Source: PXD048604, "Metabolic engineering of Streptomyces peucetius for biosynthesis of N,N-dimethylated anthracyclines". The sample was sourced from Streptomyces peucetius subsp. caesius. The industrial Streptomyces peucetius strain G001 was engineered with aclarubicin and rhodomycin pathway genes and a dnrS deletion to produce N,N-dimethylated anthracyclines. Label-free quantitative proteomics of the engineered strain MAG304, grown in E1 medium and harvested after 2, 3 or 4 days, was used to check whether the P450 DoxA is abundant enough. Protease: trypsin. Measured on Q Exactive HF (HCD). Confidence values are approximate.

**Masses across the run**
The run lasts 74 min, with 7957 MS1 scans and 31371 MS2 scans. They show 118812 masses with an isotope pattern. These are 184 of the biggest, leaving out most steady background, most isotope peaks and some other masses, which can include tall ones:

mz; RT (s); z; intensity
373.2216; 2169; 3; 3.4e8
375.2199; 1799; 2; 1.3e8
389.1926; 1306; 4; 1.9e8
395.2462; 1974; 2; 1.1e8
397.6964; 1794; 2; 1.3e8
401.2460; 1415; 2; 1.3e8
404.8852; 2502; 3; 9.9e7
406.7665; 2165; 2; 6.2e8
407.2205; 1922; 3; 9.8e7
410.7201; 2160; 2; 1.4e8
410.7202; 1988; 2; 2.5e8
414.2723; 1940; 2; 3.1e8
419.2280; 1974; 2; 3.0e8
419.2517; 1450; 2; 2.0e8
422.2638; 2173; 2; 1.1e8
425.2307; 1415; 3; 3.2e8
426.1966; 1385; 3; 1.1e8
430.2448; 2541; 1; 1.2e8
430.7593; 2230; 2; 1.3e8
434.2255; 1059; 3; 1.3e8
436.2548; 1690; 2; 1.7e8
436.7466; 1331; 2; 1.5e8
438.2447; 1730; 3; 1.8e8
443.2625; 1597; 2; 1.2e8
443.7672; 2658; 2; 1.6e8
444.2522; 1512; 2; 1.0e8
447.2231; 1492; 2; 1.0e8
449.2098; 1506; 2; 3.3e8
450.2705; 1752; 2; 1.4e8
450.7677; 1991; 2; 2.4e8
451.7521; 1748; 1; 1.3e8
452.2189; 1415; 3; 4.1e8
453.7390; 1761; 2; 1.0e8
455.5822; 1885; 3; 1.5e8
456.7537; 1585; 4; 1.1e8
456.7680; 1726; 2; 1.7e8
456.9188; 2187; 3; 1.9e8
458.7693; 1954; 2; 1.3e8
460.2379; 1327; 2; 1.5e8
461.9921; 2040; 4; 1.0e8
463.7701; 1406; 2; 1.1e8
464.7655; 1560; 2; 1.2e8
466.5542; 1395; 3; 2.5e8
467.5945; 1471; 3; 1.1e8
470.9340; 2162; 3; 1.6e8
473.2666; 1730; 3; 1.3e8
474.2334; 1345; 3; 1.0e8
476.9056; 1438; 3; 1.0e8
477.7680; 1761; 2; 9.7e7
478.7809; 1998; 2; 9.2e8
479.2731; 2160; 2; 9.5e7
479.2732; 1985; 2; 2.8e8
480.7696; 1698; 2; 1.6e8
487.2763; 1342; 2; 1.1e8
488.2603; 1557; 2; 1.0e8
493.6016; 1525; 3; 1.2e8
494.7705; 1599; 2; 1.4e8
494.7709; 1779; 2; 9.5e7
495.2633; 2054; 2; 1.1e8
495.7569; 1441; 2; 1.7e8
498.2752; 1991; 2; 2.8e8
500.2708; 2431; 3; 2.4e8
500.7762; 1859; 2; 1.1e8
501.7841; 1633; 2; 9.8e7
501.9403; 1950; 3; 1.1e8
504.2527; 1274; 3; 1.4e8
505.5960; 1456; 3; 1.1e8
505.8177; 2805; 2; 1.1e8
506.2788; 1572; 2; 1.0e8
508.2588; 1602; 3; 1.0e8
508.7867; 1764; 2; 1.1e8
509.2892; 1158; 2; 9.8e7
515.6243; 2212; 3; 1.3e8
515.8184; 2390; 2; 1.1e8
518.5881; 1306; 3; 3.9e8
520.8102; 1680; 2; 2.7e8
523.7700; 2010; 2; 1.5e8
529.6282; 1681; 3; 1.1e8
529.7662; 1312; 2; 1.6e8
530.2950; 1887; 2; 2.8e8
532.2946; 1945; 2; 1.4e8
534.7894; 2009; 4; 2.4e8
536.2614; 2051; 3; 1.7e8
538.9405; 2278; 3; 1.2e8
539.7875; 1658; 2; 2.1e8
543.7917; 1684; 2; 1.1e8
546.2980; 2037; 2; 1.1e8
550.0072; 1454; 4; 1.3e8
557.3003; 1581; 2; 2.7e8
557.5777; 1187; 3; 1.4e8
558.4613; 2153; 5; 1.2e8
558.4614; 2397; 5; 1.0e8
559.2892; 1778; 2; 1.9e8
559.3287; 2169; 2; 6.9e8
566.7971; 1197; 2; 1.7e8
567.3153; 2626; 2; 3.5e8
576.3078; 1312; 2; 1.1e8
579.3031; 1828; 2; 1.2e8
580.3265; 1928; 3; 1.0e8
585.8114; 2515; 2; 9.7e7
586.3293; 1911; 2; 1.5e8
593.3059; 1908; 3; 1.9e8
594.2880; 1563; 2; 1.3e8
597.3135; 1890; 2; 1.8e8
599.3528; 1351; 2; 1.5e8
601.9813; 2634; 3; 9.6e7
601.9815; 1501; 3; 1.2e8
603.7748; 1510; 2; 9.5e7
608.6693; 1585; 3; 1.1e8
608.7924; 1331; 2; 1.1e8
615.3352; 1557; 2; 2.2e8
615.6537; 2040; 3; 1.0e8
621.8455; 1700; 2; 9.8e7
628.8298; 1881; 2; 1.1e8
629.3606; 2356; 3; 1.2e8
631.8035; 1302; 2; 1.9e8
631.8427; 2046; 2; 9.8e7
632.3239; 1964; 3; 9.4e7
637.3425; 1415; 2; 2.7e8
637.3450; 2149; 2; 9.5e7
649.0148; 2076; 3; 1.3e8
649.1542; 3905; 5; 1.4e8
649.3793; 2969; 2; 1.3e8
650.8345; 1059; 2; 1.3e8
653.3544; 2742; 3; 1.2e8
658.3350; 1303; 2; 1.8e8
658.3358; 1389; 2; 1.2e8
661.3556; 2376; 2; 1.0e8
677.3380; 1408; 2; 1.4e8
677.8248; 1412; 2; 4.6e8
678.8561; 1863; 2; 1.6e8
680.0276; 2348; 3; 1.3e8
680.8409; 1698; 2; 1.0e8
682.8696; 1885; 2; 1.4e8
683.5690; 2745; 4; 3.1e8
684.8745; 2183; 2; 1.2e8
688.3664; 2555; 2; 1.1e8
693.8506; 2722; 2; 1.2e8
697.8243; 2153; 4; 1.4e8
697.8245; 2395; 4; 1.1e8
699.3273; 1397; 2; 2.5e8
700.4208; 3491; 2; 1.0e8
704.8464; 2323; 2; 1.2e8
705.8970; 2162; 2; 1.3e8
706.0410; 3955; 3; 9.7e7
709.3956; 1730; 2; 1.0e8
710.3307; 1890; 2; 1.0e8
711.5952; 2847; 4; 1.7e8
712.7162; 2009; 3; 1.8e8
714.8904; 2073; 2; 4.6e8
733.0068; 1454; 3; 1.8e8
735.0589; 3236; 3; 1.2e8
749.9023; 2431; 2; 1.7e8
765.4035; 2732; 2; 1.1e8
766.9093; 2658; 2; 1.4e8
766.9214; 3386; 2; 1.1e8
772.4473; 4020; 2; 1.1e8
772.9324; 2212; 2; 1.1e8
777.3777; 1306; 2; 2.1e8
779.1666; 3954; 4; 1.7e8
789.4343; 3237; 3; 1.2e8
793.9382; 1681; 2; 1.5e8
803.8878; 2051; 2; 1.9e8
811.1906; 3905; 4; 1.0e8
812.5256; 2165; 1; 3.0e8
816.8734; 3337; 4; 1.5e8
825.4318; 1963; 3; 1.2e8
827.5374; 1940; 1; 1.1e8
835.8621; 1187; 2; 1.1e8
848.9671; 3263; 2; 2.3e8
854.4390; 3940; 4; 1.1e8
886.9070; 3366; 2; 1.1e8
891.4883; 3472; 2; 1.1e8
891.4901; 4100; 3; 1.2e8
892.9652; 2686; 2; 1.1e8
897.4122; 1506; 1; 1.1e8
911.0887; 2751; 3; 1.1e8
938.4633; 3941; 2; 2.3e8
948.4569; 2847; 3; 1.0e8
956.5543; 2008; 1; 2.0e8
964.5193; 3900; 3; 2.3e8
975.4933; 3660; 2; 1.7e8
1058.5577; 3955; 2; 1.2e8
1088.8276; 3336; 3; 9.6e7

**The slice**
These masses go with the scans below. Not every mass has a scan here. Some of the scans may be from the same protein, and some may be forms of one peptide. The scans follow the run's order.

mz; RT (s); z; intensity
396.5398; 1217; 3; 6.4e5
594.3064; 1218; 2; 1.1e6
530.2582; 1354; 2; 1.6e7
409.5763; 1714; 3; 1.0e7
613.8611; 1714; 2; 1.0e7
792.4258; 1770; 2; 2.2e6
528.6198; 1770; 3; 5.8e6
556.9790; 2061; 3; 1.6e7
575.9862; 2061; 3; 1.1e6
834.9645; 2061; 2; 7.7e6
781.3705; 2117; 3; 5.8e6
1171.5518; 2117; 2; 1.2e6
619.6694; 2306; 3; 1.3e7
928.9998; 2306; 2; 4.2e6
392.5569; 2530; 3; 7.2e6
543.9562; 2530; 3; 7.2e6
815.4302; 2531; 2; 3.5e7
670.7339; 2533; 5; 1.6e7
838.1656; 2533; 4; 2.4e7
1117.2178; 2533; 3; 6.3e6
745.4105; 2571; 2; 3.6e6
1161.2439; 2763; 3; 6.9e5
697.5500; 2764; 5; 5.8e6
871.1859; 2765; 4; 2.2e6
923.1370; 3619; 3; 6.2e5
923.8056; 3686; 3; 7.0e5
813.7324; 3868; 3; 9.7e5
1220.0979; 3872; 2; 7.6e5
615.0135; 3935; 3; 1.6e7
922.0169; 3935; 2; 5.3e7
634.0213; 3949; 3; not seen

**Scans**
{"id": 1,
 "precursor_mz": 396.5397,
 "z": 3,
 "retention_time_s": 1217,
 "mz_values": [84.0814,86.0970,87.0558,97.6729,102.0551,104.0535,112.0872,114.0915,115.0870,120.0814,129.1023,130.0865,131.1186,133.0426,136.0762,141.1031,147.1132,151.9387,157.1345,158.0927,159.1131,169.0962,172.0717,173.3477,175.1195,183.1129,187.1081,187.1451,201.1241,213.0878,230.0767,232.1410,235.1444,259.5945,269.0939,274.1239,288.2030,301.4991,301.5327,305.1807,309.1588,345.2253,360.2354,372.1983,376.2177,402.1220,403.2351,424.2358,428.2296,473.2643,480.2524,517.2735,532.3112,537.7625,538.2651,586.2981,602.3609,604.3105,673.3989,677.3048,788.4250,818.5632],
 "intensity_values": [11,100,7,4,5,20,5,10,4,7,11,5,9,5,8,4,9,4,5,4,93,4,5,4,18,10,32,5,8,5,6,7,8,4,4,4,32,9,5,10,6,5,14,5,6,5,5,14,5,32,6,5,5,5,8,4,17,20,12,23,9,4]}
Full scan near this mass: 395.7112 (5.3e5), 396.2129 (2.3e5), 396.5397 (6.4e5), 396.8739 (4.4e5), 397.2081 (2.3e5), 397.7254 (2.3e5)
Potential peptides:
* LDGNN[Deamidated]AELGRK, 85%
* LDGN[Deamidated]NAELGRK, 10%
The site of the modification is ambiguous.
From: Succinate--CoA ligase [ADP-forming] subunit beta (sucC, A0ABY6IA98)
Fragment matches (top candidate): 84.0814 imm(K-NH3), 86.0970 imm(L/I), 87.0558 imm(N), 102.0551 imm(E), 112.0872 imm(R-NH3), 129.1023 y1-H2O, 130.0865 y1-NH3, 147.1132 y1, 201.1241 a2, 360.2354 y3, 480.2524 y9++, 537.7625 y10++, 602.3609 y5, 673.3989 y6, 788.4250 y7

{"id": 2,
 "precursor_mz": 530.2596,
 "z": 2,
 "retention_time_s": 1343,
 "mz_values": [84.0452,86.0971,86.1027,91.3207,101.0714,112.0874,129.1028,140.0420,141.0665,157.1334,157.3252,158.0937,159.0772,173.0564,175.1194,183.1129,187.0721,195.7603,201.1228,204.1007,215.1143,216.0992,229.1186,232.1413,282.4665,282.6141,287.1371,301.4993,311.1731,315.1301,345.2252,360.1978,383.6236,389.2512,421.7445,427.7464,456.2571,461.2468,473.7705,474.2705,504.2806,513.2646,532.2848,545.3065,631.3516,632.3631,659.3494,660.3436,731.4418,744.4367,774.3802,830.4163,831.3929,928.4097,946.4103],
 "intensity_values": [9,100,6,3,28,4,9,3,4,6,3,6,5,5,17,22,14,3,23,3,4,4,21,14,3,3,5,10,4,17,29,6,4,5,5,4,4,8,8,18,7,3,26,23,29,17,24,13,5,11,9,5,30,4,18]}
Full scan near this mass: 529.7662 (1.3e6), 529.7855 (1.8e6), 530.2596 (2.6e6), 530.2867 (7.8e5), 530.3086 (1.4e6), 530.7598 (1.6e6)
Compared with scan 1, the neutral mass is about 128.09 Da lighter. Moved by the same mass: that scan's y3 to 232.1413 (y2 here), y5 to 474.2705 (y4 here), y6 to 545.3065 (y5 here).
Potential peptides:
* LDGN[Deamidated]NAELGR, 80%
* LDGNN[Deamidated]AELGR, 15%
The site of the modification is ambiguous.
From: Succinate--CoA ligase [ADP-forming] subunit beta (sucC, A0ABY6IA98)
Fragment matches (top candidate): 84.0452 imm(E-H2O), 86.0971 imm(L/I), 112.0874 imm(R-NH3), 158.0937 y1-NH3, 173.0564 internal DG, 175.1194 y1, 201.1228 a2, 215.1143 y2-NH3, 229.1186 b2, 232.1413 y2, 315.1301 internal NAE, 345.2252 y3, 456.2571 y4-H2O, 474.2705 y4, 545.3065 y5, 659.3494 y6, 774.3802 y7, 831.3929 y8, 928.4097 y9-H2O

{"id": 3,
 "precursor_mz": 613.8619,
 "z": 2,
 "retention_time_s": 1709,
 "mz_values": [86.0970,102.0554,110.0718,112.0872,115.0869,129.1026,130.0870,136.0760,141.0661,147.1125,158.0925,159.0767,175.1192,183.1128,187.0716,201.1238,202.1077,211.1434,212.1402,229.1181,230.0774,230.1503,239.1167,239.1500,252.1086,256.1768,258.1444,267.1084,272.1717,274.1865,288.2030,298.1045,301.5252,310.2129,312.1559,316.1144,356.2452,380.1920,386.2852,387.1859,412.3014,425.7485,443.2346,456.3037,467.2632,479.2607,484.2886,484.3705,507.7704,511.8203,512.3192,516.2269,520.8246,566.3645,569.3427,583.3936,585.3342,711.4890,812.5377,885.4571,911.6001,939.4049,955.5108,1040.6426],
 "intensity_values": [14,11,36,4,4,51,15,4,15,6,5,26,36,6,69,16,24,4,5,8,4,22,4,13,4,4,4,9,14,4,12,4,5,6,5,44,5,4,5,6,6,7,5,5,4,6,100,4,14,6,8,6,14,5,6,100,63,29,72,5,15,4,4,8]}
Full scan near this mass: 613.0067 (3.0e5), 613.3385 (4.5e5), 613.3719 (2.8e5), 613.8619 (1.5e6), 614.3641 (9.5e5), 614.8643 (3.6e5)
Potential peptides:
* GEEVTKPLVVR, 99%
From: Succinate--CoA ligase [ADP-forming] subunit beta (sucC, A0ABY6IA98)
Fragment matches: 86.0970 imm(L/I), 102.0554 imm(E), 112.0872 imm(R-NH3), 158.0925 y1-NH3, 159.0767 a2, 175.1192 y1, 183.1128 internal VT-H2O, 187.0716 b2, 201.1238 internal VT, 211.1434 internal PL, 212.1402 internal TK-H2O, 229.1181 internal EV, 230.1503 internal TK, 256.1768 y2-H2O, 274.1865 y2, 298.1045 b3-H2O, 310.2129 internal PLV, 316.1144 b3, 356.2452 y6++, 456.3037 y8++, 511.8203 y9-H2O++, 512.3192 y9-NH3++, 516.2269 b5, 520.8246 y9++, 566.3645 y5-NH3, 583.3936 y5, 711.4890 y6, 812.5377 y7, 911.6001 y8, 1040.6426 y9

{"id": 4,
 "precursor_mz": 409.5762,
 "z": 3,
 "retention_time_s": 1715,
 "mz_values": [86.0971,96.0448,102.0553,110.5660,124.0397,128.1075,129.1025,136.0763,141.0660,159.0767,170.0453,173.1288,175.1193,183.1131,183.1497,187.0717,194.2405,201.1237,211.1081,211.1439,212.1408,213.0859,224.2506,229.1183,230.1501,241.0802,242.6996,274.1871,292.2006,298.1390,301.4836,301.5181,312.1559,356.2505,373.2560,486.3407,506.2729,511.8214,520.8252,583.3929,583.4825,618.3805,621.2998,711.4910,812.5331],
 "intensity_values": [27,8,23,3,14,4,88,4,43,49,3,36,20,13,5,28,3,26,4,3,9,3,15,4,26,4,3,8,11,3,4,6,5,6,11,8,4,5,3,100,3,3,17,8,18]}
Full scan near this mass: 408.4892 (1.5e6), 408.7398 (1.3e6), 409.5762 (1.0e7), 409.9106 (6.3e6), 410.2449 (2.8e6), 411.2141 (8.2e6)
Same neutral mass as scan 3, at another charge and at about the same time. The peaks in common include that scan's b2, y1, y2, y5, y6, y6++, y7 and y9++.
Potential peptides:
* GEEVTKPLVVR, 99%
From: Succinate--CoA ligase [ADP-forming] subunit beta (sucC, A0ABY6IA98)
Fragment matches: 86.0971 imm(L/I), 102.0553 imm(E), 159.0767 a2, 173.1288 internal VT-CO, 175.1193 y1, 183.1131 internal VT-H2O, 183.1497 internal PL-CO, 187.0717 b2, 201.1237 internal VT, 211.1081 internal EV-H2O, 211.1439 internal PL, 212.1408 internal TK-H2O, 229.1183 internal EV, 230.1501 internal TK, 274.1871 y2, 292.2006 y5++, 356.2505 y6++, 373.2560 y3, 486.3407 y4, 511.8214 y9-H2O++, 520.8252 y9++, 583.3929 y5, 711.4910 y6, 812.5331 y7

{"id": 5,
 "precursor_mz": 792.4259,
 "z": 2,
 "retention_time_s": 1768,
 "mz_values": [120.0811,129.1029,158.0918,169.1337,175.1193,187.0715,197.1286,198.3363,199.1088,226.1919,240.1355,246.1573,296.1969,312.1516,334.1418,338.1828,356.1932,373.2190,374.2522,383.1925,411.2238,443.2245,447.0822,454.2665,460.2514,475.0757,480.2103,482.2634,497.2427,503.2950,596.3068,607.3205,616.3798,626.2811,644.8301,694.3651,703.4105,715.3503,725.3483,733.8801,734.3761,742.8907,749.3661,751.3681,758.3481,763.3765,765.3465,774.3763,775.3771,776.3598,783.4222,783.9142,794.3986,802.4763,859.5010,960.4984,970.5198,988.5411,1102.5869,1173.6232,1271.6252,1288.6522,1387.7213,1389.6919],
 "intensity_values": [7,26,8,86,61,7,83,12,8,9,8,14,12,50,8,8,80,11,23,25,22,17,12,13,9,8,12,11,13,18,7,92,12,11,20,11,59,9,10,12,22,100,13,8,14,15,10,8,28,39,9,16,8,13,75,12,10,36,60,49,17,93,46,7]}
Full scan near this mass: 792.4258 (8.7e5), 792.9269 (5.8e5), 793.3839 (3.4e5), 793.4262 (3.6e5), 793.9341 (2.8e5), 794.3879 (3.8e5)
Potential peptides:
* VPVDANEGVSIEKAR, 99%
From: Succinate--CoA ligase [ADP-forming] subunit beta (sucC, A0ABY6IA98)
Fragment matches: 158.0918 y1-NH3, 169.1337 a2, 175.1193 y1, 187.0715 internal DA, 197.1286 b2, 246.1573 y2, 296.1969 b3, 374.2522 y3, 383.1925 internal PVDA, 411.2238 b4, 454.2665 a5, 482.2634 b5, 503.2950 y4, 596.3068 b6, 616.3798 y5, 626.2811 internal PVDANE, 644.8301 y12++, 694.3651 y13++, 703.4105 y6, 725.3483 b7, 733.8801 y14-H2O++, 734.3761 y14-NH3++, 742.8907 y14++, 765.3465 b8-NH3, 783.4222 precursor-H2O++, 783.9142 precursor-NH3++, 802.4763 y7, 859.5010 y8, 988.5411 y9, 1102.5869 y10, 1173.6232 y11, 1271.6252 y12-NH3, 1288.6522 y12, 1387.7213 y13

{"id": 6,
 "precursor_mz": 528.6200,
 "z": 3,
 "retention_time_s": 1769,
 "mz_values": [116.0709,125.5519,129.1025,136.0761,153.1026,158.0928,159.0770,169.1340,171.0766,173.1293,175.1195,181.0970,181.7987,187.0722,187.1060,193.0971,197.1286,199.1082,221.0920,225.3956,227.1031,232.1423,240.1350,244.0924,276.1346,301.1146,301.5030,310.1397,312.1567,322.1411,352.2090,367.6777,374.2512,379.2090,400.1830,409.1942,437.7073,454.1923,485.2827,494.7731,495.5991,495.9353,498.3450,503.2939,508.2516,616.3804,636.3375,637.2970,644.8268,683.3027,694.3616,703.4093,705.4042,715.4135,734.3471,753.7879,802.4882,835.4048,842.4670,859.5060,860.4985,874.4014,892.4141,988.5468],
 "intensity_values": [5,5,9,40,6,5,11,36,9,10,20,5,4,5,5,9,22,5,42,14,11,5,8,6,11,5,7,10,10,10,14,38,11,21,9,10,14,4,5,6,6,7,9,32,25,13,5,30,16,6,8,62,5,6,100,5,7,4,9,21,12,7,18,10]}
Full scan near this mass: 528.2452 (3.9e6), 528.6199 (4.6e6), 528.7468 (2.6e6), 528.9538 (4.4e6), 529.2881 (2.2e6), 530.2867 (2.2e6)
Same neutral mass as scan 5, at another charge and at about the same time. Shared peaks include scan 5's y4, y5, y6, y7, y8, y9, y12++ and y13++.
Potential peptides:
* VPVDANEGVSIEKAR, 99%
From: Succinate--CoA ligase [ADP-forming] subunit beta (sucC, A0ABY6IA98)
Fragment matches: 158.0928 y1-NH3, 169.1340 a2, 175.1195 y1, 197.1286 b2, 301.1146 internal DAN, 312.1567 internal PVD, 352.2090 y6++, 374.2512 y3, 400.1830 internal VDAN, 485.2827 y4-H2O, 494.7731 y9++, 495.5991 y14+++, 495.9353 y14+++ M+1, 503.2939 y4, 616.3804 y5, 644.8268 y12++, 694.3616 y13++, 703.4093 y6, 802.4882 y7, 842.4670 y8-NH3, 859.5060 y8, 988.5468 y9

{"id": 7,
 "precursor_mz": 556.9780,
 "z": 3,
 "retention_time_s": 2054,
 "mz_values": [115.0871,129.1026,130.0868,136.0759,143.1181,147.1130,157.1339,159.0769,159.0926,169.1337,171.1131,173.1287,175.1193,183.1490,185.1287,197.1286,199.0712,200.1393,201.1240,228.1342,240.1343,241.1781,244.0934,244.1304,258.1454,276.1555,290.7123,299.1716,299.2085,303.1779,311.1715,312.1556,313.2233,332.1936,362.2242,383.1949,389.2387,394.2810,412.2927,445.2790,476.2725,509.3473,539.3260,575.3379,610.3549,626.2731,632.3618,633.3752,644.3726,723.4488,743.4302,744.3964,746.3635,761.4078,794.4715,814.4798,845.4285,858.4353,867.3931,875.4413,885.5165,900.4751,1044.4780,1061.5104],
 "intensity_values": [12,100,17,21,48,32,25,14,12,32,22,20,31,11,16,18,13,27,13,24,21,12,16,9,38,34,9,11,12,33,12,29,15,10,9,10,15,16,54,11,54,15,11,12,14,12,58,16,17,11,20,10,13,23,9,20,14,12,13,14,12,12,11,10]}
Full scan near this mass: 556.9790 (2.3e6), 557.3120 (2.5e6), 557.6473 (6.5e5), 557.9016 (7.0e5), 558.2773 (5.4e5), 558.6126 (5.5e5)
Potential peptides:
* LAKVPVDANEGVSIEK, 99%
From: Succinate--CoA ligase [ADP-forming] subunit beta (sucC, A0ABY6IA98)
Fragment matches: 129.1026 y1-H2O, 130.0868 y1-NH3, 147.1130 y1, 157.1339 a2, 185.1287 b2, 244.1304 internal GVS, 258.1454 y2-H2O, 276.1555 y2, 299.2085 internal AKV, 312.1556 internal PVD, 313.2233 b3, 362.2242 b7++, 383.1949 internal PVDA, 389.2387 y3, 394.2810 b4-H2O, 412.2927 b4, 476.2725 y4, 509.3473 b5, 575.3379 y5, 632.3618 y6, 761.4078 y7, 794.4715 b8, 875.4413 y8, 1044.4780 y10-NH3, 1061.5104 y10
Likely co-fragmented peptide: AGVAAVAQLGGAK, 2+, precursor 556.83. Ions: 228.1342 b3, 299.1716 b4, 332.1936 y4, 445.2790 y5, 644.3726 y7, 814.4798 y9, 885.5165 y10

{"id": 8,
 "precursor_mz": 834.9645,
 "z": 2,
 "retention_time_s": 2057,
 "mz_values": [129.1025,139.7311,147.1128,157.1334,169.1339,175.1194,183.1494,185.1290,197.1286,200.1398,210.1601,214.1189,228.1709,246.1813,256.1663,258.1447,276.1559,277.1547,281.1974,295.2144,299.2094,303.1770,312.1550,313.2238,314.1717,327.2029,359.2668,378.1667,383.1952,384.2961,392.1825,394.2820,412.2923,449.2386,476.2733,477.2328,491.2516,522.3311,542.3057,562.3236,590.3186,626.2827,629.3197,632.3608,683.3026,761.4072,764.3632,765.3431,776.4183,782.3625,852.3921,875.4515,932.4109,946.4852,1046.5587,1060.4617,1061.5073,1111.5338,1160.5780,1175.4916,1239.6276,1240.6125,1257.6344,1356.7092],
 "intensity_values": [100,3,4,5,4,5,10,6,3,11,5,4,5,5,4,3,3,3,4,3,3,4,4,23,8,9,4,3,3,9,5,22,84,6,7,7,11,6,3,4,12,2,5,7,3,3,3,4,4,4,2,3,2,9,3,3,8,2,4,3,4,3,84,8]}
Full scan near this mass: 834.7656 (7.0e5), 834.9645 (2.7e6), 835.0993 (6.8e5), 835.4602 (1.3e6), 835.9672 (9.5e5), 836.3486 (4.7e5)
The same neutral mass as scan 7, in a different charge state and at about the same time. The peaks in common include scan 7's b4, y1, y2, y4, y6, y7, y8 and y10.
Potential peptides:
* LAKVPVDANEGVSIEK, 99%
From: Succinate--CoA ligase [ADP-forming] subunit beta (sucC, A0ABY6IA98)
Fragment matches: 129.1025 y1-H2O, 147.1128 y1, 157.1334 a2, 169.1339 internal VP-CO, 185.1290 b2, 197.1286 internal VP, 200.1398 internal AK, 228.1709 internal KV, 258.1447 y2-H2O, 276.1559 y2, 295.2144 b3-H2O, 299.2094 internal AKV, 312.1550 internal PVD, 313.2238 b3, 383.1952 internal PVDA, 384.2961 a4, 394.2820 b4-H2O, 412.2923 b4, 476.2733 y4, 626.2827 internal PVDANE, 629.3197 y12++, 632.3608 y6, 761.4072 y7, 875.4515 y8, 946.4852 y9, 1061.5073 y10, 1160.5780 y11, 1239.6276 y12-H2O, 1240.6125 y12-NH3, 1257.6344 y12, 1356.7092 y13

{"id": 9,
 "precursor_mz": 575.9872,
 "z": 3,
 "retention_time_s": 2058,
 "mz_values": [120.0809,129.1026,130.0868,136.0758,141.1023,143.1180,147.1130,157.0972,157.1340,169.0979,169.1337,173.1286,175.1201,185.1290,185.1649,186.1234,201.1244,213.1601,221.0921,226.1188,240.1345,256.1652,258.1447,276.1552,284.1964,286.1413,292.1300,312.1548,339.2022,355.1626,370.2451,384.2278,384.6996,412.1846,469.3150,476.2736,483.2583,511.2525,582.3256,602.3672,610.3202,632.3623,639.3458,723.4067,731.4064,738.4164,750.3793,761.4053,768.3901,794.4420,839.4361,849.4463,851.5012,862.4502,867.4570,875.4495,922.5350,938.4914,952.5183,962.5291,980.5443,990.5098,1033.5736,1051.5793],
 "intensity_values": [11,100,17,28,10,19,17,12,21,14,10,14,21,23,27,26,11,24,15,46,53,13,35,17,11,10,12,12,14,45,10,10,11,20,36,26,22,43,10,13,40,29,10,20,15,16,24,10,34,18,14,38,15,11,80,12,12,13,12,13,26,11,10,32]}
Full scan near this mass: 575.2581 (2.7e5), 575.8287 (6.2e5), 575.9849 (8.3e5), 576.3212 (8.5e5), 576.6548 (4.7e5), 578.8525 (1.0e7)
Relative to scan 8, the neutral mass is about 57.03 Da heavier. Recurring here: scan 8's b2, y1, y2, y4, y6, y7 and y8. Shifted by that mass: scan 8's b3 to 370.2451, b4 to 469.3150.
Potential peptides:
* LAK[Carbamidomethyl]VPVDANEGVSIEK, 50%
* [Carbamidomethyl]-LAKVPVDANEGVSIEK, 20%
The site of the modification is ambiguous.
From: Succinate--CoA ligase [ADP-forming] subunit beta (sucC, A0ABY6IA98), if the peptide is right
Fragment matches (top candidate): 129.1026 y1-H2O, 130.0868 y1-NH3, 147.1130 y1, 157.1340 a2, 185.1290 b2, 258.1447 y2-H2O, 276.1552 y2, 370.2451 b3, 469.3150 b4, 476.2736 y4, 632.3623 y6, 761.4053 y7, 851.5012 b8, 875.4495 y8

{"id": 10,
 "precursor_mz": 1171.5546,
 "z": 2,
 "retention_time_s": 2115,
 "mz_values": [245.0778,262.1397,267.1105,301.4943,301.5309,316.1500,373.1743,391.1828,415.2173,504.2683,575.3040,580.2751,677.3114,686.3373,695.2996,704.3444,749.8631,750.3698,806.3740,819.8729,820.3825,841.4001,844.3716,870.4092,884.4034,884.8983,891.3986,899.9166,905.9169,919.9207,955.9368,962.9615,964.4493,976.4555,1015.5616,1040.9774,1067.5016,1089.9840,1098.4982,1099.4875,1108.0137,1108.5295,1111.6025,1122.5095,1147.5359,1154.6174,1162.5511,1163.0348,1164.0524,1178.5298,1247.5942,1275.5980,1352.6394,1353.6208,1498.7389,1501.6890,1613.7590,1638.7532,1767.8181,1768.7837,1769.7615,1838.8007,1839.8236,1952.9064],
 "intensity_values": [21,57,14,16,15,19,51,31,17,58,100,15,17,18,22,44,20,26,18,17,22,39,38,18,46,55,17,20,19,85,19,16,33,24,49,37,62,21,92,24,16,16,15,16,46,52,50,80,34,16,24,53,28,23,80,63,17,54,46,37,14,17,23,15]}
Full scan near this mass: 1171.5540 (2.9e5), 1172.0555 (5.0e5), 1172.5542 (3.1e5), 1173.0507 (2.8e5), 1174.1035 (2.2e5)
Potential peptides:
* VSLDENADFRQPEHEALEDK, 99%
From: Succinate--CoA ligase [ADP-forming] subunit beta (sucC, A0ABY6IA98)
Fragment matches: 245.0778 internal DE, 262.1397 y2, 267.1105 internal EH, 316.1500 internal SLD, 373.1743 y3-H2O, 391.1828 y3, 415.2173 b4, 504.2683 y4, 575.3040 y5, 686.3373 y6-H2O, 704.3444 y6, 749.8631 y12++, 750.3698 y12++ M+1, 819.8729 b14++, 841.4001 y7, 844.3716 b8, 884.4034 b15++, 884.8983 b15++ M+1, 891.3986 y15-NH3++, 899.9166 y15++, 919.9207 b16++, 955.9368 y16-NH3++, 964.4493 y16++, 976.4555 b17++, 1040.9774 b18++, 1067.5016 y9, 1089.9840 b19-NH3++, 1098.4982 b19++, 1147.5359 b10, 1162.5511 precursor-H2O++, 1163.0348 precursor-NH3++, 1178.5298 y10-NH3, 1247.5942 a11, 1275.5980 b11, 1498.7389 y12, 1501.6890 b13, 1613.7590 y13, 1638.7532 b14, 1767.8181 b15, 1838.8007 b16

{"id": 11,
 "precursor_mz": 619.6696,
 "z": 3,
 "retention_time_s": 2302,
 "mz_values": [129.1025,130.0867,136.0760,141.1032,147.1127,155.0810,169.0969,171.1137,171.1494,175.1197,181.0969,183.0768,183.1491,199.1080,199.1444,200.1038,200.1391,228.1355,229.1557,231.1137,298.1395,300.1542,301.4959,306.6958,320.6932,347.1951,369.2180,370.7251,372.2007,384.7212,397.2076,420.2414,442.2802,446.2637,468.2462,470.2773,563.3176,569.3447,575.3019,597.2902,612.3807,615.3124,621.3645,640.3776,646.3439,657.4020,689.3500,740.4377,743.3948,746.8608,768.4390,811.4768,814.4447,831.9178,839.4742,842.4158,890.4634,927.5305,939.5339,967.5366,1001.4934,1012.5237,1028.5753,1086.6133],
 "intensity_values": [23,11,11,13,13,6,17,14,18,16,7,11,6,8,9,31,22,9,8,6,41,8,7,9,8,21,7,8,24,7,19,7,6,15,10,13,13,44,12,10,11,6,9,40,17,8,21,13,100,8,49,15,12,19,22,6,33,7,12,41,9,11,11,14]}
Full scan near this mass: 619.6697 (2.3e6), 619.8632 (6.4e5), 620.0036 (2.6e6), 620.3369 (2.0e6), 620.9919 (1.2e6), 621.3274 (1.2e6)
Potential peptides:
* AREIVAQAQFPAEVAEK, 99%
From: Succinate--CoA ligase [ADP-forming] subunit beta (sucC, A0ABY6IA98)
Fragment matches: 129.1025 y1-H2O, 130.0867 y1-NH3, 141.1032 internal PA-CO, 147.1127 y1, 169.0969 internal PA, 171.1137 internal VA, 200.1038 internal AQ, 298.1395 internal PAE, 300.1542 internal AEV, 320.6932 b6++, 347.1951 y3, 372.2007 y7++, 384.7212 b7++, 397.2076 internal PAEV, 420.2414 b8++, 442.2802 a4, 446.2637 y4, 468.2462 internal PAEVA, 470.2773 b4, 569.3447 b5, 575.3019 y5, 597.2902 internal PAEVAE, 612.3807 a6, 640.3776 b6, 646.3439 y6, 740.4377 a7, 743.3948 y7, 768.4390 b7, 811.4768 a8, 839.4742 b8, 890.4634 y8, 939.5339 a9, 967.5366 b9, 1001.4934 y9-NH3

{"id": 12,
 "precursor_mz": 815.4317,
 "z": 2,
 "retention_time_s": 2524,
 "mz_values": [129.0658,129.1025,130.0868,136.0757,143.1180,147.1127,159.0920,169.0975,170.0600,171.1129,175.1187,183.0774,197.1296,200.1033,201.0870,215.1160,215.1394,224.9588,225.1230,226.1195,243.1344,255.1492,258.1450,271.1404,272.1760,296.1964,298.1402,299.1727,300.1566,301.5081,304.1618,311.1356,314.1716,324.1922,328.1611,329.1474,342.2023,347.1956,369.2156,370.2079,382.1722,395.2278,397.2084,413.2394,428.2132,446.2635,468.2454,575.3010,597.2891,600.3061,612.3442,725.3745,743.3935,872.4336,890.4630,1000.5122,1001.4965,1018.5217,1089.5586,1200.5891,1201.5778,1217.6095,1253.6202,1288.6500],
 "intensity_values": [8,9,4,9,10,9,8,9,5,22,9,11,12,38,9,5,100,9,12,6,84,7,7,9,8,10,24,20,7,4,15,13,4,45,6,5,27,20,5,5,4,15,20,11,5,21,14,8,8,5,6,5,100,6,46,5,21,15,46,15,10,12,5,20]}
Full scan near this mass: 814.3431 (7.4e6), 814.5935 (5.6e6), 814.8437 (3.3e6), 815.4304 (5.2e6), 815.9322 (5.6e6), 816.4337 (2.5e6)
Relative to scan 11, this peptide measures about 227.14 Da lighter. Shared peaks include scan 11's y1, y3, y4, y5, y7 and y8. Shifted by that mass: scan 11's b4 to 243.1344 (b2 here), b5 to 342.2023 (b3 here), b6 to 413.2394 (b4 here).
Potential peptides:
* EIVAQAQFPAEVAEK, 99%
From: Succinate--CoA ligase [ADP-forming] subunit beta (sucC, A0ABY6IA98)
Fragment matches: 129.1025 y1-H2O, 130.0868 y1-NH3, 143.1180 internal VA-CO, 147.1127 y1, 169.0975 internal PA, 171.1129 internal VA, 183.0774 internal AE-H2O, 200.1033 internal AQ, 201.0870 internal AE, 215.1394 a2, 225.1230 b2-H2O, 243.1344 b2, 258.1450 y2-H2O, 271.1404 internal AQA, 298.1402 internal PAE, 299.1727 internal VAQ, 300.1566 internal AEV, 324.1922 b3-H2O, 328.1611 internal QAQ, 342.2023 b3, 347.1956 y3, 370.2079 internal VAQA, 395.2278 b4-H2O, 397.2084 internal PAEV, 413.2394 b4, 446.2635 y4, 468.2454 internal PAEVA, 575.3010 y5, 597.2891 internal PAEVAE, 600.3061 y11-H2O++, 743.3935 y7, 890.4630 y8, 1000.5122 y9-H2O, 1001.4965 y9-NH3, 1018.5217 y9, 1089.5586 y10, 1200.5891 y11-NH3, 1217.6095 y11, 1288.6500 y12

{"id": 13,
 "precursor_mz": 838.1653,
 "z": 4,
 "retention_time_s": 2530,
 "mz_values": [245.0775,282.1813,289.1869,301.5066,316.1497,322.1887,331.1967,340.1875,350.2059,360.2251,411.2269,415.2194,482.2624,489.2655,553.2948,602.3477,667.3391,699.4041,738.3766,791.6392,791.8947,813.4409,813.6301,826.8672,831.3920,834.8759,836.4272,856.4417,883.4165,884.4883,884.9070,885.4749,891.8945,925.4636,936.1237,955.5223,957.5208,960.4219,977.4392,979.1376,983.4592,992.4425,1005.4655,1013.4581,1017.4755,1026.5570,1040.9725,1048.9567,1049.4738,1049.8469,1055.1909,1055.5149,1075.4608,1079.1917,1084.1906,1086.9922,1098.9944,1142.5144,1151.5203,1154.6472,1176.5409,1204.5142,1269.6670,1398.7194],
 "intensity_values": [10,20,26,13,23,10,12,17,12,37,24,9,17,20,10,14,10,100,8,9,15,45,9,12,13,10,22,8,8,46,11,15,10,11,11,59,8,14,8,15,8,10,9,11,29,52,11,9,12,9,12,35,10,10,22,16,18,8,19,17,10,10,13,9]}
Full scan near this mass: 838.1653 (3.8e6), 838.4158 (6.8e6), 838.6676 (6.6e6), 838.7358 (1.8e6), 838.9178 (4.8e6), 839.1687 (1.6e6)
Compared with scan 10, the neutral mass is about 1007.54 Da heavier. Recurring here: that scan's b4 and b18++. Moved by the same mass: scan 10's y2 to 1269.6670 (y13 here), y3 to 1398.7194 (y14 here).
Potential peptides:
* VSLDENADFRQPEHEALEDKAAANPLEAAAK, 99%
From: Succinate--CoA ligase [ADP-forming] subunit beta (sucC, A0ABY6IA98)
Fragment matches: 245.0775 internal DE, 282.1813 b3-H2O, 289.1869 y3, 316.1497 internal SLD, 340.1875 internal PLE, 350.2059 y7++, 360.2251 y4, 415.2194 b4, 482.2624 internal PLEAA, 489.2655 y5, 553.2948 internal PLEAAA, 602.3477 y6, 699.4041 y7, 791.6392 y29++++, 791.8947 y29++++ M+1, 813.4409 y8, 856.4417 y17++, 884.4883 y9, 936.1237 y26+++, 955.5223 y10, 979.1376 y27+++, 1017.4755 y28+++, 1026.5570 y11, 1040.9725 b18++, 1055.1909 y29+++, 1084.1906 y30+++, 1154.6472 y12, 1269.6670 y13, 1398.7194 y14

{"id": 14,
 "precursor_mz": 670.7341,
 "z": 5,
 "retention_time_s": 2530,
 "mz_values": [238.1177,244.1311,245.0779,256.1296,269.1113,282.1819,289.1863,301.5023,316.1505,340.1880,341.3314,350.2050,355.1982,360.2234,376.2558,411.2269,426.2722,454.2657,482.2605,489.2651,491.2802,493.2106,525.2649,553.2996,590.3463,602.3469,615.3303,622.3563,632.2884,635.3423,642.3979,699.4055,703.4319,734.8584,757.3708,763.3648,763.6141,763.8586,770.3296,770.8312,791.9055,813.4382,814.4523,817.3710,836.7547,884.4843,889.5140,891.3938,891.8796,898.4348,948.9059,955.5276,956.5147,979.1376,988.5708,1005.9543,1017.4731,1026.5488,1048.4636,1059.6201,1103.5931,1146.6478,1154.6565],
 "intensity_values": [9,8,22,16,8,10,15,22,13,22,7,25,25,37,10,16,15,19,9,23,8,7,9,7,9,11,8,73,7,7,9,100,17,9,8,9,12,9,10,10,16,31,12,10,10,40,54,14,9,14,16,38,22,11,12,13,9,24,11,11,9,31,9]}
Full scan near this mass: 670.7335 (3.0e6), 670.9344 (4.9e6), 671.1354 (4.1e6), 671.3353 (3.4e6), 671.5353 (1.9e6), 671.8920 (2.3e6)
The same neutral mass as scan 13, at another charge and at about the same time. Shared peaks include scan 13's y7++, y8, y9, y10, y11, y12, y27+++ and y28+++.
Potential peptides:
* VSLDENADFRQPEHEALEDKAAANPLEAAAK, 90%
From: Succinate--CoA ligase [ADP-forming] subunit beta (sucC, A0ABY6IA98)
Fragment matches: 282.1819 b3-H2O, 289.1863 y3, 316.1505 internal SLD, 340.1880 internal PLE, 350.2050 y7++, 360.2234 y4, 482.2605 internal PLEAA, 489.2651 y5, 553.2996 internal PLEAAA, 602.3469 y6, 635.3423 y13++, 699.4055 y7, 813.4382 y8, 884.4843 y9, 955.5276 y10, 979.1376 y27+++, 1017.4731 y28+++, 1026.5488 y11, 1154.6565 y12

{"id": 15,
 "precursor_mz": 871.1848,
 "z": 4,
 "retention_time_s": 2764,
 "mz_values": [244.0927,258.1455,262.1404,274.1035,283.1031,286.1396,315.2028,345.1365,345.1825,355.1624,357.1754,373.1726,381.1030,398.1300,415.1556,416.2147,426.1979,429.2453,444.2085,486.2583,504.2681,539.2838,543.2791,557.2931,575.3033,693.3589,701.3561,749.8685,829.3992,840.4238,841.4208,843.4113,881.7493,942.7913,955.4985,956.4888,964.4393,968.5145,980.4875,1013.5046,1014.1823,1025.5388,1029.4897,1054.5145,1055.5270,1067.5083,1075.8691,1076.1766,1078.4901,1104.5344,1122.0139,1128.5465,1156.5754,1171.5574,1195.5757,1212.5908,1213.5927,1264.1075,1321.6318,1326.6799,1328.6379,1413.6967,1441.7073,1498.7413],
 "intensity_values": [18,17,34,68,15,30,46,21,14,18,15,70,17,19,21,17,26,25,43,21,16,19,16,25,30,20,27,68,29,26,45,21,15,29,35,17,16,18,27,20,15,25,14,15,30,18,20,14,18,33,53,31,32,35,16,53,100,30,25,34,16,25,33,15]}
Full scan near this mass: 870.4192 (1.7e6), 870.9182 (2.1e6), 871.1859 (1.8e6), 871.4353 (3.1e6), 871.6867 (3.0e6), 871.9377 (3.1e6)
Potential peptides:
* VASGEVLALDGKVSLDENADFRQPEHEALEDK, 50%
* VASGEVIALDGKVSLDENADFRQPEHEALEDK, 50%
These differ only by I and L, which have the same mass.
From: Succinate--CoA ligase [ADP-forming] subunit beta (sucC, A0ABY6IA98)
Fragment matches (top candidate): 244.0927 internal EN, 258.1455 b3, 262.1404 y2, 274.1035 internal SGE, 286.1396 internal GEV, 355.1624 internal QPE, 357.1754 internal ALDG, 373.1726 y3-H2O, 416.2147 a5, 426.1979 b5-H2O, 444.2085 b5, 486.2583 y4-H2O, 504.2681 y4, 543.2791 b6, 557.2931 y5-H2O, 575.3033 y5, 749.8685 y12++, 841.4208 y7, 942.7913 y25+++, 955.4985 b10, 964.4393 y16++, 980.4875 y26+++, 1013.5046 y27+++, 1067.5083 y9, 1078.4901 y18++, 1104.5344 y30+++, 1122.0139 y19++, 1171.5574 y20++, 1195.5757 y10, 1264.1075 y22++, 1321.6318 y23++, 1413.6967 y25++, 1498.7413 y12
Likely co-fragmented peptide: GNQDLGTDVFTYNPAK, 2+, precursor 870.42. Ions: 315.2028 y3, 415.1556 b4, 429.2453 y4, 693.3589 y6, 840.4238 y7, 1212.5908 y11

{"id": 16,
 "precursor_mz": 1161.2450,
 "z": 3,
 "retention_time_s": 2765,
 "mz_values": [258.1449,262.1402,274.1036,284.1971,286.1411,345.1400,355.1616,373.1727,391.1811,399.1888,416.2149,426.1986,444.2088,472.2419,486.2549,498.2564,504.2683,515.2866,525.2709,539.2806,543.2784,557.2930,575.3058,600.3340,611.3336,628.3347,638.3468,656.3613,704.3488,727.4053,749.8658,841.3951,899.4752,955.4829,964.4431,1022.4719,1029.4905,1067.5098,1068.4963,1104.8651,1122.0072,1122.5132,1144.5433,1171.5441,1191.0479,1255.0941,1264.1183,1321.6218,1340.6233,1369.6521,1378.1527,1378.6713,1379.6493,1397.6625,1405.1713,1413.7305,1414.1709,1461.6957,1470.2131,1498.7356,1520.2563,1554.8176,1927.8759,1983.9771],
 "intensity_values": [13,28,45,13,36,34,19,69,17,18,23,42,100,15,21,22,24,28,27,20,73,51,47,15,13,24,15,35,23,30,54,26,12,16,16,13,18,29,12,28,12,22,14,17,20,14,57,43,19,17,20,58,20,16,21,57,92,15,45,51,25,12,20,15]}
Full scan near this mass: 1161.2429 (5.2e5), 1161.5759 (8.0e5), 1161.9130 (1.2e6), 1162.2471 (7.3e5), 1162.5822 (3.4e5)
Potential peptides:
* VASGEVLALDGKVSLDENADFRQPEHEALEDK, 50%
* VASGEVIALDGKVSLDENADFRQPEHEALEDK, 50%
These differ only by I and L, which have the same mass.
From: Succinate--CoA ligase [ADP-forming] subunit beta (sucC, A0ABY6IA98)
Fragment matches (top candidate): 258.1449 b3, 262.1402 y2, 274.1036 internal SGE, 284.1971 internal VLA, 286.1411 internal GEV, 345.1400 internal ASGE, 355.1616 internal QPE, 373.1727 y3-H2O, 391.1811 y3, 416.2149 a5, 426.1986 b5-H2O, 444.2088 b5, 486.2549 y4-H2O, 504.2683 y4, 525.2709 b6-H2O, 543.2784 b6, 557.2930 y5-H2O, 575.3058 y5, 611.3336 b13-H2O++, 638.3468 b7-H2O, 656.3613 b7, 704.3488 y6, 727.4053 b8, 749.8658 y12++, 841.3951 y7, 899.4752 b18++, 964.4431 y16++, 1067.5098 y9, 1122.0072 y19++, 1122.5132 y19++ M+1, 1171.5441 y20++, 1255.0941 y22-H2O++, 1264.1183 y22++, 1321.6218 y23++, 1369.6521 y24-NH3++, 1378.1527 y24++, 1405.1713 y25-NH3++, 1461.6957 y26-NH3++, 1470.2131 y26++, 1498.7356 y12, 1554.8176 b16, 1927.8759 y16, 1983.9771 b20

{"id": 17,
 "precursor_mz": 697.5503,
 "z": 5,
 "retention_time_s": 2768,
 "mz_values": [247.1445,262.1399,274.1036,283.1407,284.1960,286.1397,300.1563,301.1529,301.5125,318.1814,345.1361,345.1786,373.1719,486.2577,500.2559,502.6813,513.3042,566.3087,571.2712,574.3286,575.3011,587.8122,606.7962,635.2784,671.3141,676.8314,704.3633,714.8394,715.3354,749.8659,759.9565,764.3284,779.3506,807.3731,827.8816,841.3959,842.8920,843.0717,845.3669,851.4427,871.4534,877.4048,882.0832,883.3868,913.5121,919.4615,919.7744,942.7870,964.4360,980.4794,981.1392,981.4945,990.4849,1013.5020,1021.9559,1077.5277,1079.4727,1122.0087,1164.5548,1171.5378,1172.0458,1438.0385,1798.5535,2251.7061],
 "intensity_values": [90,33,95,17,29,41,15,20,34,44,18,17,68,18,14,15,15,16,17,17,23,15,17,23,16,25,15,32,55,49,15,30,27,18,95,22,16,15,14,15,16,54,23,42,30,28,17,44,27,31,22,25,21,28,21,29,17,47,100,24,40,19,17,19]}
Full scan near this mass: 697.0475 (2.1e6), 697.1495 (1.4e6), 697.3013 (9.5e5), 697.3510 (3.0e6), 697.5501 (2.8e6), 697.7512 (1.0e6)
Potential peptides:
* VASGEVLALDGKVSLDENADFRQPEHEALEDK picked at isotope +2, 45%
* VASGEVIALDGKVSLDENADFRQPEHEALEDK picked at isotope +2, 45%
These differ only by I and L, which have the same mass.
From: Succinate--CoA ligase [ADP-forming] subunit beta (sucC, A0ABY6IA98)
Fragment matches (top candidate): 262.1399 y2, 274.1036 internal SGE, 284.1960 internal VLA, 286.1397 internal GEV, 300.1563 internal ALD, 345.1361 internal ASGE, 373.1719 y3-H2O, 486.2577 y4-H2O, 575.3011 y5, 749.8659 y12++, 807.3731 y13++, 841.3959 y7, 842.8920 y14++, 843.0717 y22+++, 942.7870 y25+++, 964.4360 y16++, 980.4794 y26+++, 1013.5020 y27+++, 1021.9559 y17++, 1122.0087 y19++, 1171.5378 y20++, 1172.0458 y20++ M+1

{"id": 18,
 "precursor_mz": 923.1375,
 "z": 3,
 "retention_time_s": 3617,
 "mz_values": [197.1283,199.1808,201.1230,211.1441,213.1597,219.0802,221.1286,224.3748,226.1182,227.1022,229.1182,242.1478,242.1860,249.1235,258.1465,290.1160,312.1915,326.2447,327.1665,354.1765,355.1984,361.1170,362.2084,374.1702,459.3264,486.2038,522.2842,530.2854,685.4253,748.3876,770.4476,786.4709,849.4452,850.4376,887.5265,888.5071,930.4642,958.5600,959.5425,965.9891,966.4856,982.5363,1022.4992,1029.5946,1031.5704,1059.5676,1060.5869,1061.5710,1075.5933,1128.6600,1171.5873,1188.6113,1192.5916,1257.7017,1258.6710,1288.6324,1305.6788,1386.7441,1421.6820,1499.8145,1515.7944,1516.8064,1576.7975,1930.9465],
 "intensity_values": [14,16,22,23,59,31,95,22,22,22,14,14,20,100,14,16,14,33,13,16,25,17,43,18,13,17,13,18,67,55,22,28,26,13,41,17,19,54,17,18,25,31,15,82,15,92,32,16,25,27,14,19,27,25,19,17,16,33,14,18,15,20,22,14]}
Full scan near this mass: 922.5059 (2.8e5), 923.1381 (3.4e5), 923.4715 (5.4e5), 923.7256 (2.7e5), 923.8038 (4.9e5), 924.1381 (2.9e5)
Potential peptides:
* TFLAM[Oxidation]ASVAGGMDIEEVAATTPEKLAK, 99%
From: Succinate--CoA ligase [ADP-forming] subunit beta (sucC, A0ABY6IA98)
Fragment matches: 201.1230 y2-NH3, 219.0802 internal AM[Oxidation], 221.1286 a2, 227.1022 internal PE, 229.1182 internal DI, 242.1478 internal VAA, 242.1860 internal KL, 249.1235 b2, 258.1465 internal EK, 290.1160 internal AM[Oxidation]A, 355.1984 internal PEK, 361.1170 internal GGMD, 362.2084 b3, 459.3264 y4, 685.4253 y6, 786.4709 y7, 887.5265 y8, 930.4642 y18++, 958.5600 y9, 965.9891 y19++, 966.4856 y19++ M+1, 1022.4992 b11, 1029.5946 y10, 1128.6600 y11, 1257.7017 y12, 1386.7441 y13, 1499.8145 y14, 1930.9465 y19

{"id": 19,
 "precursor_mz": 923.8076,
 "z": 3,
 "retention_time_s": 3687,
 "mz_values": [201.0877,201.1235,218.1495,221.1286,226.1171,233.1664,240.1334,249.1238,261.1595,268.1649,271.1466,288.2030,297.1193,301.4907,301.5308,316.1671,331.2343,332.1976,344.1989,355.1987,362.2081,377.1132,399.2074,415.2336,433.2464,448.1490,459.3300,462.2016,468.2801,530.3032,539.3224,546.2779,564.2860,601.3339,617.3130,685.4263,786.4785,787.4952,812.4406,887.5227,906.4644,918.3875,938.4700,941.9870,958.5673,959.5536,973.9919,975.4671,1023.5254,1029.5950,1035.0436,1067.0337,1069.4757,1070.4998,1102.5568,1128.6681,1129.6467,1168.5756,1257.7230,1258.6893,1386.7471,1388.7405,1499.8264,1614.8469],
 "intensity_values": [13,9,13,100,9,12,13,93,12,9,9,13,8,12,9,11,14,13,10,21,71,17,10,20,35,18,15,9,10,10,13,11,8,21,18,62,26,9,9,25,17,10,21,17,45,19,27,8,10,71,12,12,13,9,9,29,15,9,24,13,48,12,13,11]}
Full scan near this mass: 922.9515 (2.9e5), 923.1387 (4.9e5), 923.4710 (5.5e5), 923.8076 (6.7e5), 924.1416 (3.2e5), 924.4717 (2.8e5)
Potential peptides:
* TFLAMASVAGGM[Oxidation]DIEEVAATTPEKLAK picked at isotope +2, 99%
From: Succinate--CoA ligase [ADP-forming] subunit beta (sucC, A0ABY6IA98)
Fragment matches: 201.1235 y2-NH3, 218.1495 y2, 221.1286 a2, 233.1664 internal FL-CO, 249.1238 b2, 261.1595 internal FL, 316.1671 internal LAM, 331.2343 y3, 332.1976 internal FLA, 344.1989 b3-H2O, 355.1987 internal PEK, 362.2081 b3, 377.1132 internal GGM[Oxidation]D, 415.2336 b4-H2O, 433.2464 b4, 459.3300 y4, 468.2801 internal PEKL, 539.3224 internal PEKLA, 546.2779 b5-H2O, 564.2860 b5, 617.3130 b6-H2O, 685.4263 y6, 786.4785 y7, 887.5227 y8, 938.4700 y18++, 941.9870 y19-CH4SO++, 958.5673 y9, 973.9919 y19++, 1023.5254 y20++, 1029.5950 y10, 1035.0436 y21-CH4SO++, 1067.0337 y21++, 1102.5568 y22++, 1128.6681 y11, 1257.7230 y12, 1386.7471 y13, 1499.8264 y14, 1614.8469 y15

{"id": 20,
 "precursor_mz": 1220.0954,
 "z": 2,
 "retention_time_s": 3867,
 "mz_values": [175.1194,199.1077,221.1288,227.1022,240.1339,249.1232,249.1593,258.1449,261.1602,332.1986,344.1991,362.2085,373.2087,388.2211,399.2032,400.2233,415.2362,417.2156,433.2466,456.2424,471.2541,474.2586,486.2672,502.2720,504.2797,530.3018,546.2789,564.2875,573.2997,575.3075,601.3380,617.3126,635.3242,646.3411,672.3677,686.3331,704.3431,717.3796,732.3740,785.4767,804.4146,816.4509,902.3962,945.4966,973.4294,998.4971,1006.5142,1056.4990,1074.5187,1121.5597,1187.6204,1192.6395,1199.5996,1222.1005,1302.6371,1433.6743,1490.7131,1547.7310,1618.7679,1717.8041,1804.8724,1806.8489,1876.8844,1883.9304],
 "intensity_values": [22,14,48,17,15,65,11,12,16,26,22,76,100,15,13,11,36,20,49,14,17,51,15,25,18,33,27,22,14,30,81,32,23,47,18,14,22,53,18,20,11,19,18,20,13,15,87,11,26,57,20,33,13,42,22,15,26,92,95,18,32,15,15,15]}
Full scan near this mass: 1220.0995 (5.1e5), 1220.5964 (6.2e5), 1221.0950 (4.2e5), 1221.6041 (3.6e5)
Potential peptides:
* TFLAMASVAGGMDIEEVAATTPEK, 99%
From: Succinate--CoA ligase [ADP-forming] subunit beta (sucC, A0ABY6IA98)
Fragment matches: 199.1077 internal TP, 221.1288 a2, 227.1022 internal PE, 249.1232 b2, 258.1449 y2-H2O, 261.1602 internal FL, 332.1986 internal FLA, 344.1991 b3-H2O, 362.2085 b3, 373.2087 y3, 415.2362 b4-H2O, 433.2466 b4, 456.2424 y4-H2O, 474.2586 y4, 546.2789 b5-H2O, 564.2875 b5, 575.3075 y5, 617.3126 b6-H2O, 635.3242 b6, 646.3411 y6, 704.3431 b7-H2O, 717.3796 y7, 816.4509 y8, 945.4966 y9, 1006.5142 b11, 1074.5187 y10, 1187.6204 y11, 1302.6371 y12, 1433.6743 y13, 1490.7131 y14, 1547.7310 y15, 1618.7679 y16, 1804.8724 y18

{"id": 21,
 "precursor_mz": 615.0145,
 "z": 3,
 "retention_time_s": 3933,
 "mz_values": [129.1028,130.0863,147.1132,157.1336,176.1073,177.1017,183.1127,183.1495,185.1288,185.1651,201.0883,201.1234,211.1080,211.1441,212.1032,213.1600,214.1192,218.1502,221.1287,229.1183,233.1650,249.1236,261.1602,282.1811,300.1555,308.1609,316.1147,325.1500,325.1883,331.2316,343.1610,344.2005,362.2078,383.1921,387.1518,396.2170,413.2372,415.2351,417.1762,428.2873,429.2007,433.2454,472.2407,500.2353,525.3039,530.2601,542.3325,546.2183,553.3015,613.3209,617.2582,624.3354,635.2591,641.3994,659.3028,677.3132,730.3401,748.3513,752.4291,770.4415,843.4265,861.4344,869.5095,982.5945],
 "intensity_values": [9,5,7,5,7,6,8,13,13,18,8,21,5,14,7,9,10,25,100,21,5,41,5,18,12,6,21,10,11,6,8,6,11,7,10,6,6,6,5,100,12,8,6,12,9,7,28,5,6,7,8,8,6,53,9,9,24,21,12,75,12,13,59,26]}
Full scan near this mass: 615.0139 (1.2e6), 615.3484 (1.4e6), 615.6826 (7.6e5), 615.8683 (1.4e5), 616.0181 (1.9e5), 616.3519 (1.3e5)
Potential peptides:
* TFIAEDALLVEVNPLAK, 99%
From: Succinate--CoA ligase [ADP-forming] subunit beta (sucC, A0ABY6IA98)
Fragment matches: 129.1028 y1-H2O, 130.0863 y1-NH3, 147.1132 y1, 157.1336 internal IA-CO, 183.1495 internal PL-CO, 185.1288 internal IA, 185.1651 internal LV-CO, 201.0883 internal AE, 201.1234 y2-NH3, 211.1080 internal VE-H2O, 211.1441 internal PL, 212.1032 internal NP, 213.1600 internal LV, 214.1192 internal VN, 218.1502 y2, 221.1287 a2, 229.1183 internal VE, 233.1650 internal FI-CO, 249.1236 b2, 261.1602 internal FI, 282.1811 internal PLA, 300.1555 internal DAL, 316.1147 internal AED, 325.1500 internal EVN-H2O, 325.1883 internal NPL, 331.2316 y3, 343.1610 internal EVN, 344.2005 b3-H2O, 362.2078 b3, 387.1518 internal AEDA, 413.2372 internal DALL, 415.2351 b4-H2O, 428.2873 y4, 429.2007 internal IAED, 433.2454 b4, 525.3039 y5-NH3, 542.3325 y5, 641.3994 y6, 659.3028 b6-H2O, 677.3132 b6, 730.3401 b7-H2O, 748.3513 b7, 752.4291 y7-H2O, 770.4415 y7, 843.4265 b8-H2O, 861.4344 b8, 869.5095 y8, 982.5945 y9

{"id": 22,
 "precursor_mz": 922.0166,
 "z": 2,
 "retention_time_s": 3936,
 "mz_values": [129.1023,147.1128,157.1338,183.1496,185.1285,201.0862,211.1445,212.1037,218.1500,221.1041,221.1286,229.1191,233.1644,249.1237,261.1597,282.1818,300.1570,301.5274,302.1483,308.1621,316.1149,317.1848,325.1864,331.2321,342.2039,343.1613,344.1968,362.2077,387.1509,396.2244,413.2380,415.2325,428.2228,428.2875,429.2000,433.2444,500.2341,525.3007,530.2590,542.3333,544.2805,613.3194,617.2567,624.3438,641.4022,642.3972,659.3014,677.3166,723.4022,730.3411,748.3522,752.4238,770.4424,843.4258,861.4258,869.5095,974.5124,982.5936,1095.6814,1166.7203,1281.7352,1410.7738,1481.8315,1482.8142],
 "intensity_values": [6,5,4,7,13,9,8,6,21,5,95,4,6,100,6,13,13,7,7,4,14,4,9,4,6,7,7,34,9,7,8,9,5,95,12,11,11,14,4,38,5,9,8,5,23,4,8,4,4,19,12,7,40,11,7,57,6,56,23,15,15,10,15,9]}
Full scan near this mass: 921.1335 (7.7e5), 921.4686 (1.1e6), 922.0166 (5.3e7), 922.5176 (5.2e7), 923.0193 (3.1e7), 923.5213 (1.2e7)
Same neutral mass as scan 21, in a different charge state and at about the same time. The peaks in common include scan 21's y2, y3, y4, y5, y6, y7, y8 and y9.
Potential peptides:
* TFIAEDALLVEVNPLAK, 99%
From: Succinate--CoA ligase [ADP-forming] subunit beta (sucC, A0ABY6IA98)
Fragment matches: 129.1023 y1-H2O, 147.1128 y1, 157.1338 internal IA-CO, 183.1496 internal PL-CO, 185.1285 internal IA, 201.0862 internal AE, 211.1445 internal PL, 212.1037 internal NP, 218.1500 y2, 221.1286 a2, 229.1191 internal VE, 233.1644 internal FI-CO, 249.1237 b2, 261.1597 internal FI, 282.1818 internal PLA, 300.1570 internal DAL, 316.1149 internal AED, 325.1864 internal NPL, 331.2321 y3, 342.2039 internal LVE, 343.1613 internal EVN, 344.1968 b3-H2O, 362.2077 b3, 387.1509 internal AEDA, 396.2244 internal NPLA, 413.2380 internal DALL, 415.2325 b4-H2O, 428.2875 y4, 429.2000 internal IAED, 433.2444 b4, 525.3007 y5-NH3, 542.3333 y5, 544.2805 b5-H2O, 641.4022 y6, 659.3014 b6-H2O, 677.3166 b6, 730.3411 b7-H2O, 748.3522 b7, 752.4238 y7-H2O, 770.4424 y7, 843.4258 b8-H2O, 861.4258 b8, 869.5095 y8, 974.5124 b9, 982.5936 y9, 1095.6814 y10, 1166.7203 y11, 1281.7352 y12, 1410.7738 y13, 1481.8315 y14

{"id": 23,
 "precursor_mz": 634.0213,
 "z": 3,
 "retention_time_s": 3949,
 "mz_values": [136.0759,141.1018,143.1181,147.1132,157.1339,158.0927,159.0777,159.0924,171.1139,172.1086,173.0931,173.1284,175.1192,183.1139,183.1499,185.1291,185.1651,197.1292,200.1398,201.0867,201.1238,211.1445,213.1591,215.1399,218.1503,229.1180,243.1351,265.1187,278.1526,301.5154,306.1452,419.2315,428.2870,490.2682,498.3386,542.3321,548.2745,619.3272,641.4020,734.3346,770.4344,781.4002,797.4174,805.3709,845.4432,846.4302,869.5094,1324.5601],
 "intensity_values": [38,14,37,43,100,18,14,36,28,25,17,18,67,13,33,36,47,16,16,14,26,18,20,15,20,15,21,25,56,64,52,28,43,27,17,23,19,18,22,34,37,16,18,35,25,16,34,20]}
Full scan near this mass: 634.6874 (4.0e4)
Compared with scan 21, the neutral mass is about 57.02 Da heavier. Shared peaks include scan 21's y1, y2, y4, y5, y6, y7 and y8. Shifted by that mass: scan 21's b2 to 306.1452, b3 to 419.2315, b4 to 490.2682, b6 to 734.3346, b7 to 805.3709.
Potential peptides:
* [Carbamidomethyl]-TFIAEDALLVEVNPLAK, 90%
From: Succinate--CoA ligase [ADP-forming] subunit beta (sucC, A0ABY6IA98)
Fragment matches: 147.1132 y1, 159.0777 b1, 200.1398 y2-H2O, 201.1238 y2-NH3, 218.1503 y2, 278.1526 a2, 306.1452 b2, 419.2315 b3, 428.2870 y4, 490.2682 b4, 542.3321 y5, 641.4020 y6, 734.3346 b6, 770.4344 y7, 805.3709 b7, 869.5094 y8

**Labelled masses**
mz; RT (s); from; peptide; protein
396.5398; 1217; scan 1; LDGNN[Deamidated]AELGRK (site uncertain); sucC
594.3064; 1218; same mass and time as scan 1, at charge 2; LDGNN[Deamidated]AELGRK (site uncertain); sucC
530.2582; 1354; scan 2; LDGN[Deamidated]NAELGR (site uncertain); sucC
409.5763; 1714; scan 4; GEEVTKPLVVR; sucC
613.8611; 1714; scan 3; GEEVTKPLVVR; sucC
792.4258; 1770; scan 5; VPVDANEGVSIEKAR; sucC
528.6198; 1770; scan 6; VPVDANEGVSIEKAR; sucC
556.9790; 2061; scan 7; LAKVPVDANEGVSIEK; sucC
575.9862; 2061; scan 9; LAK[Carbamidomethyl]VPVDANEGVSIEK (uncertain); sucC, if the peptide is right
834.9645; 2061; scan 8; LAKVPVDANEGVSIEK; sucC
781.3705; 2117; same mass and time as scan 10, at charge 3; VSLDENADFRQPEHEALEDK; sucC
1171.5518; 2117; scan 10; VSLDENADFRQPEHEALEDK; sucC
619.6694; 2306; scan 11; AREIVAQAQFPAEVAEK; sucC
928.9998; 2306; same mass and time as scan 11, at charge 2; AREIVAQAQFPAEVAEK; sucC
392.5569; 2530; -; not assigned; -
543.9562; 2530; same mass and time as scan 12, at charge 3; EIVAQAQFPAEVAEK; sucC
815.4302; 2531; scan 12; EIVAQAQFPAEVAEK; sucC
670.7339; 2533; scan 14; VSLDENADFRQPEHEALEDKAAANPLEAAAK; sucC
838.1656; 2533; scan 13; VSLDENADFRQPEHEALEDKAAANPLEAAAK; sucC
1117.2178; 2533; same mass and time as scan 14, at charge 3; VSLDENADFRQPEHEALEDKAAANPLEAAAK; sucC
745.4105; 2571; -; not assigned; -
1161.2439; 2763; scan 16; VASGEVLALDGKVSLDENADFRQPEHEALEDK (I or L uncertain); sucC
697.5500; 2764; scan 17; VASGEVLALDGKVSLDENADFRQPEHEALEDK picked at isotope +2 (I or L uncertain); sucC
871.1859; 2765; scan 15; VASGEVLALDGKVSLDENADFRQPEHEALEDK (I or L uncertain); sucC
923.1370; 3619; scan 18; TFLAM[Oxidation]ASVAGGMDIEEVAATTPEKLAK; sucC
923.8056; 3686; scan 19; TFLAMASVAGGM[Oxidation]DIEEVAATTPEKLAK picked at isotope +2; sucC
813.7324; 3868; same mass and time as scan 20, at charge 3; TFLAMASVAGGMDIEEVAATTPEK; sucC
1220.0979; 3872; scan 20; TFLAMASVAGGMDIEEVAATTPEK; sucC
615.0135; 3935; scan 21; TFIAEDALLVEVNPLAK; sucC
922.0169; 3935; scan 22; TFIAEDALLVEVNPLAK; sucC
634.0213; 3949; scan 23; [Carbamidomethyl]-TFIAEDALLVEVNPLAK; sucC

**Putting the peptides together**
- Scans 1, 2, 3, 4, 5, 6, 7, 8, 10, 11, 12, 13, 14, 15, 16, 17, 18, 19, 20, 21, 22 and 23: 13 peptides of Succinate--CoA ligase [ADP-forming] subunit beta (sucC, A0ABY6IA98). These scans cover residues 113-169, 180-239 and 341-362 of its 393 residues. Scan 9 may belong here too.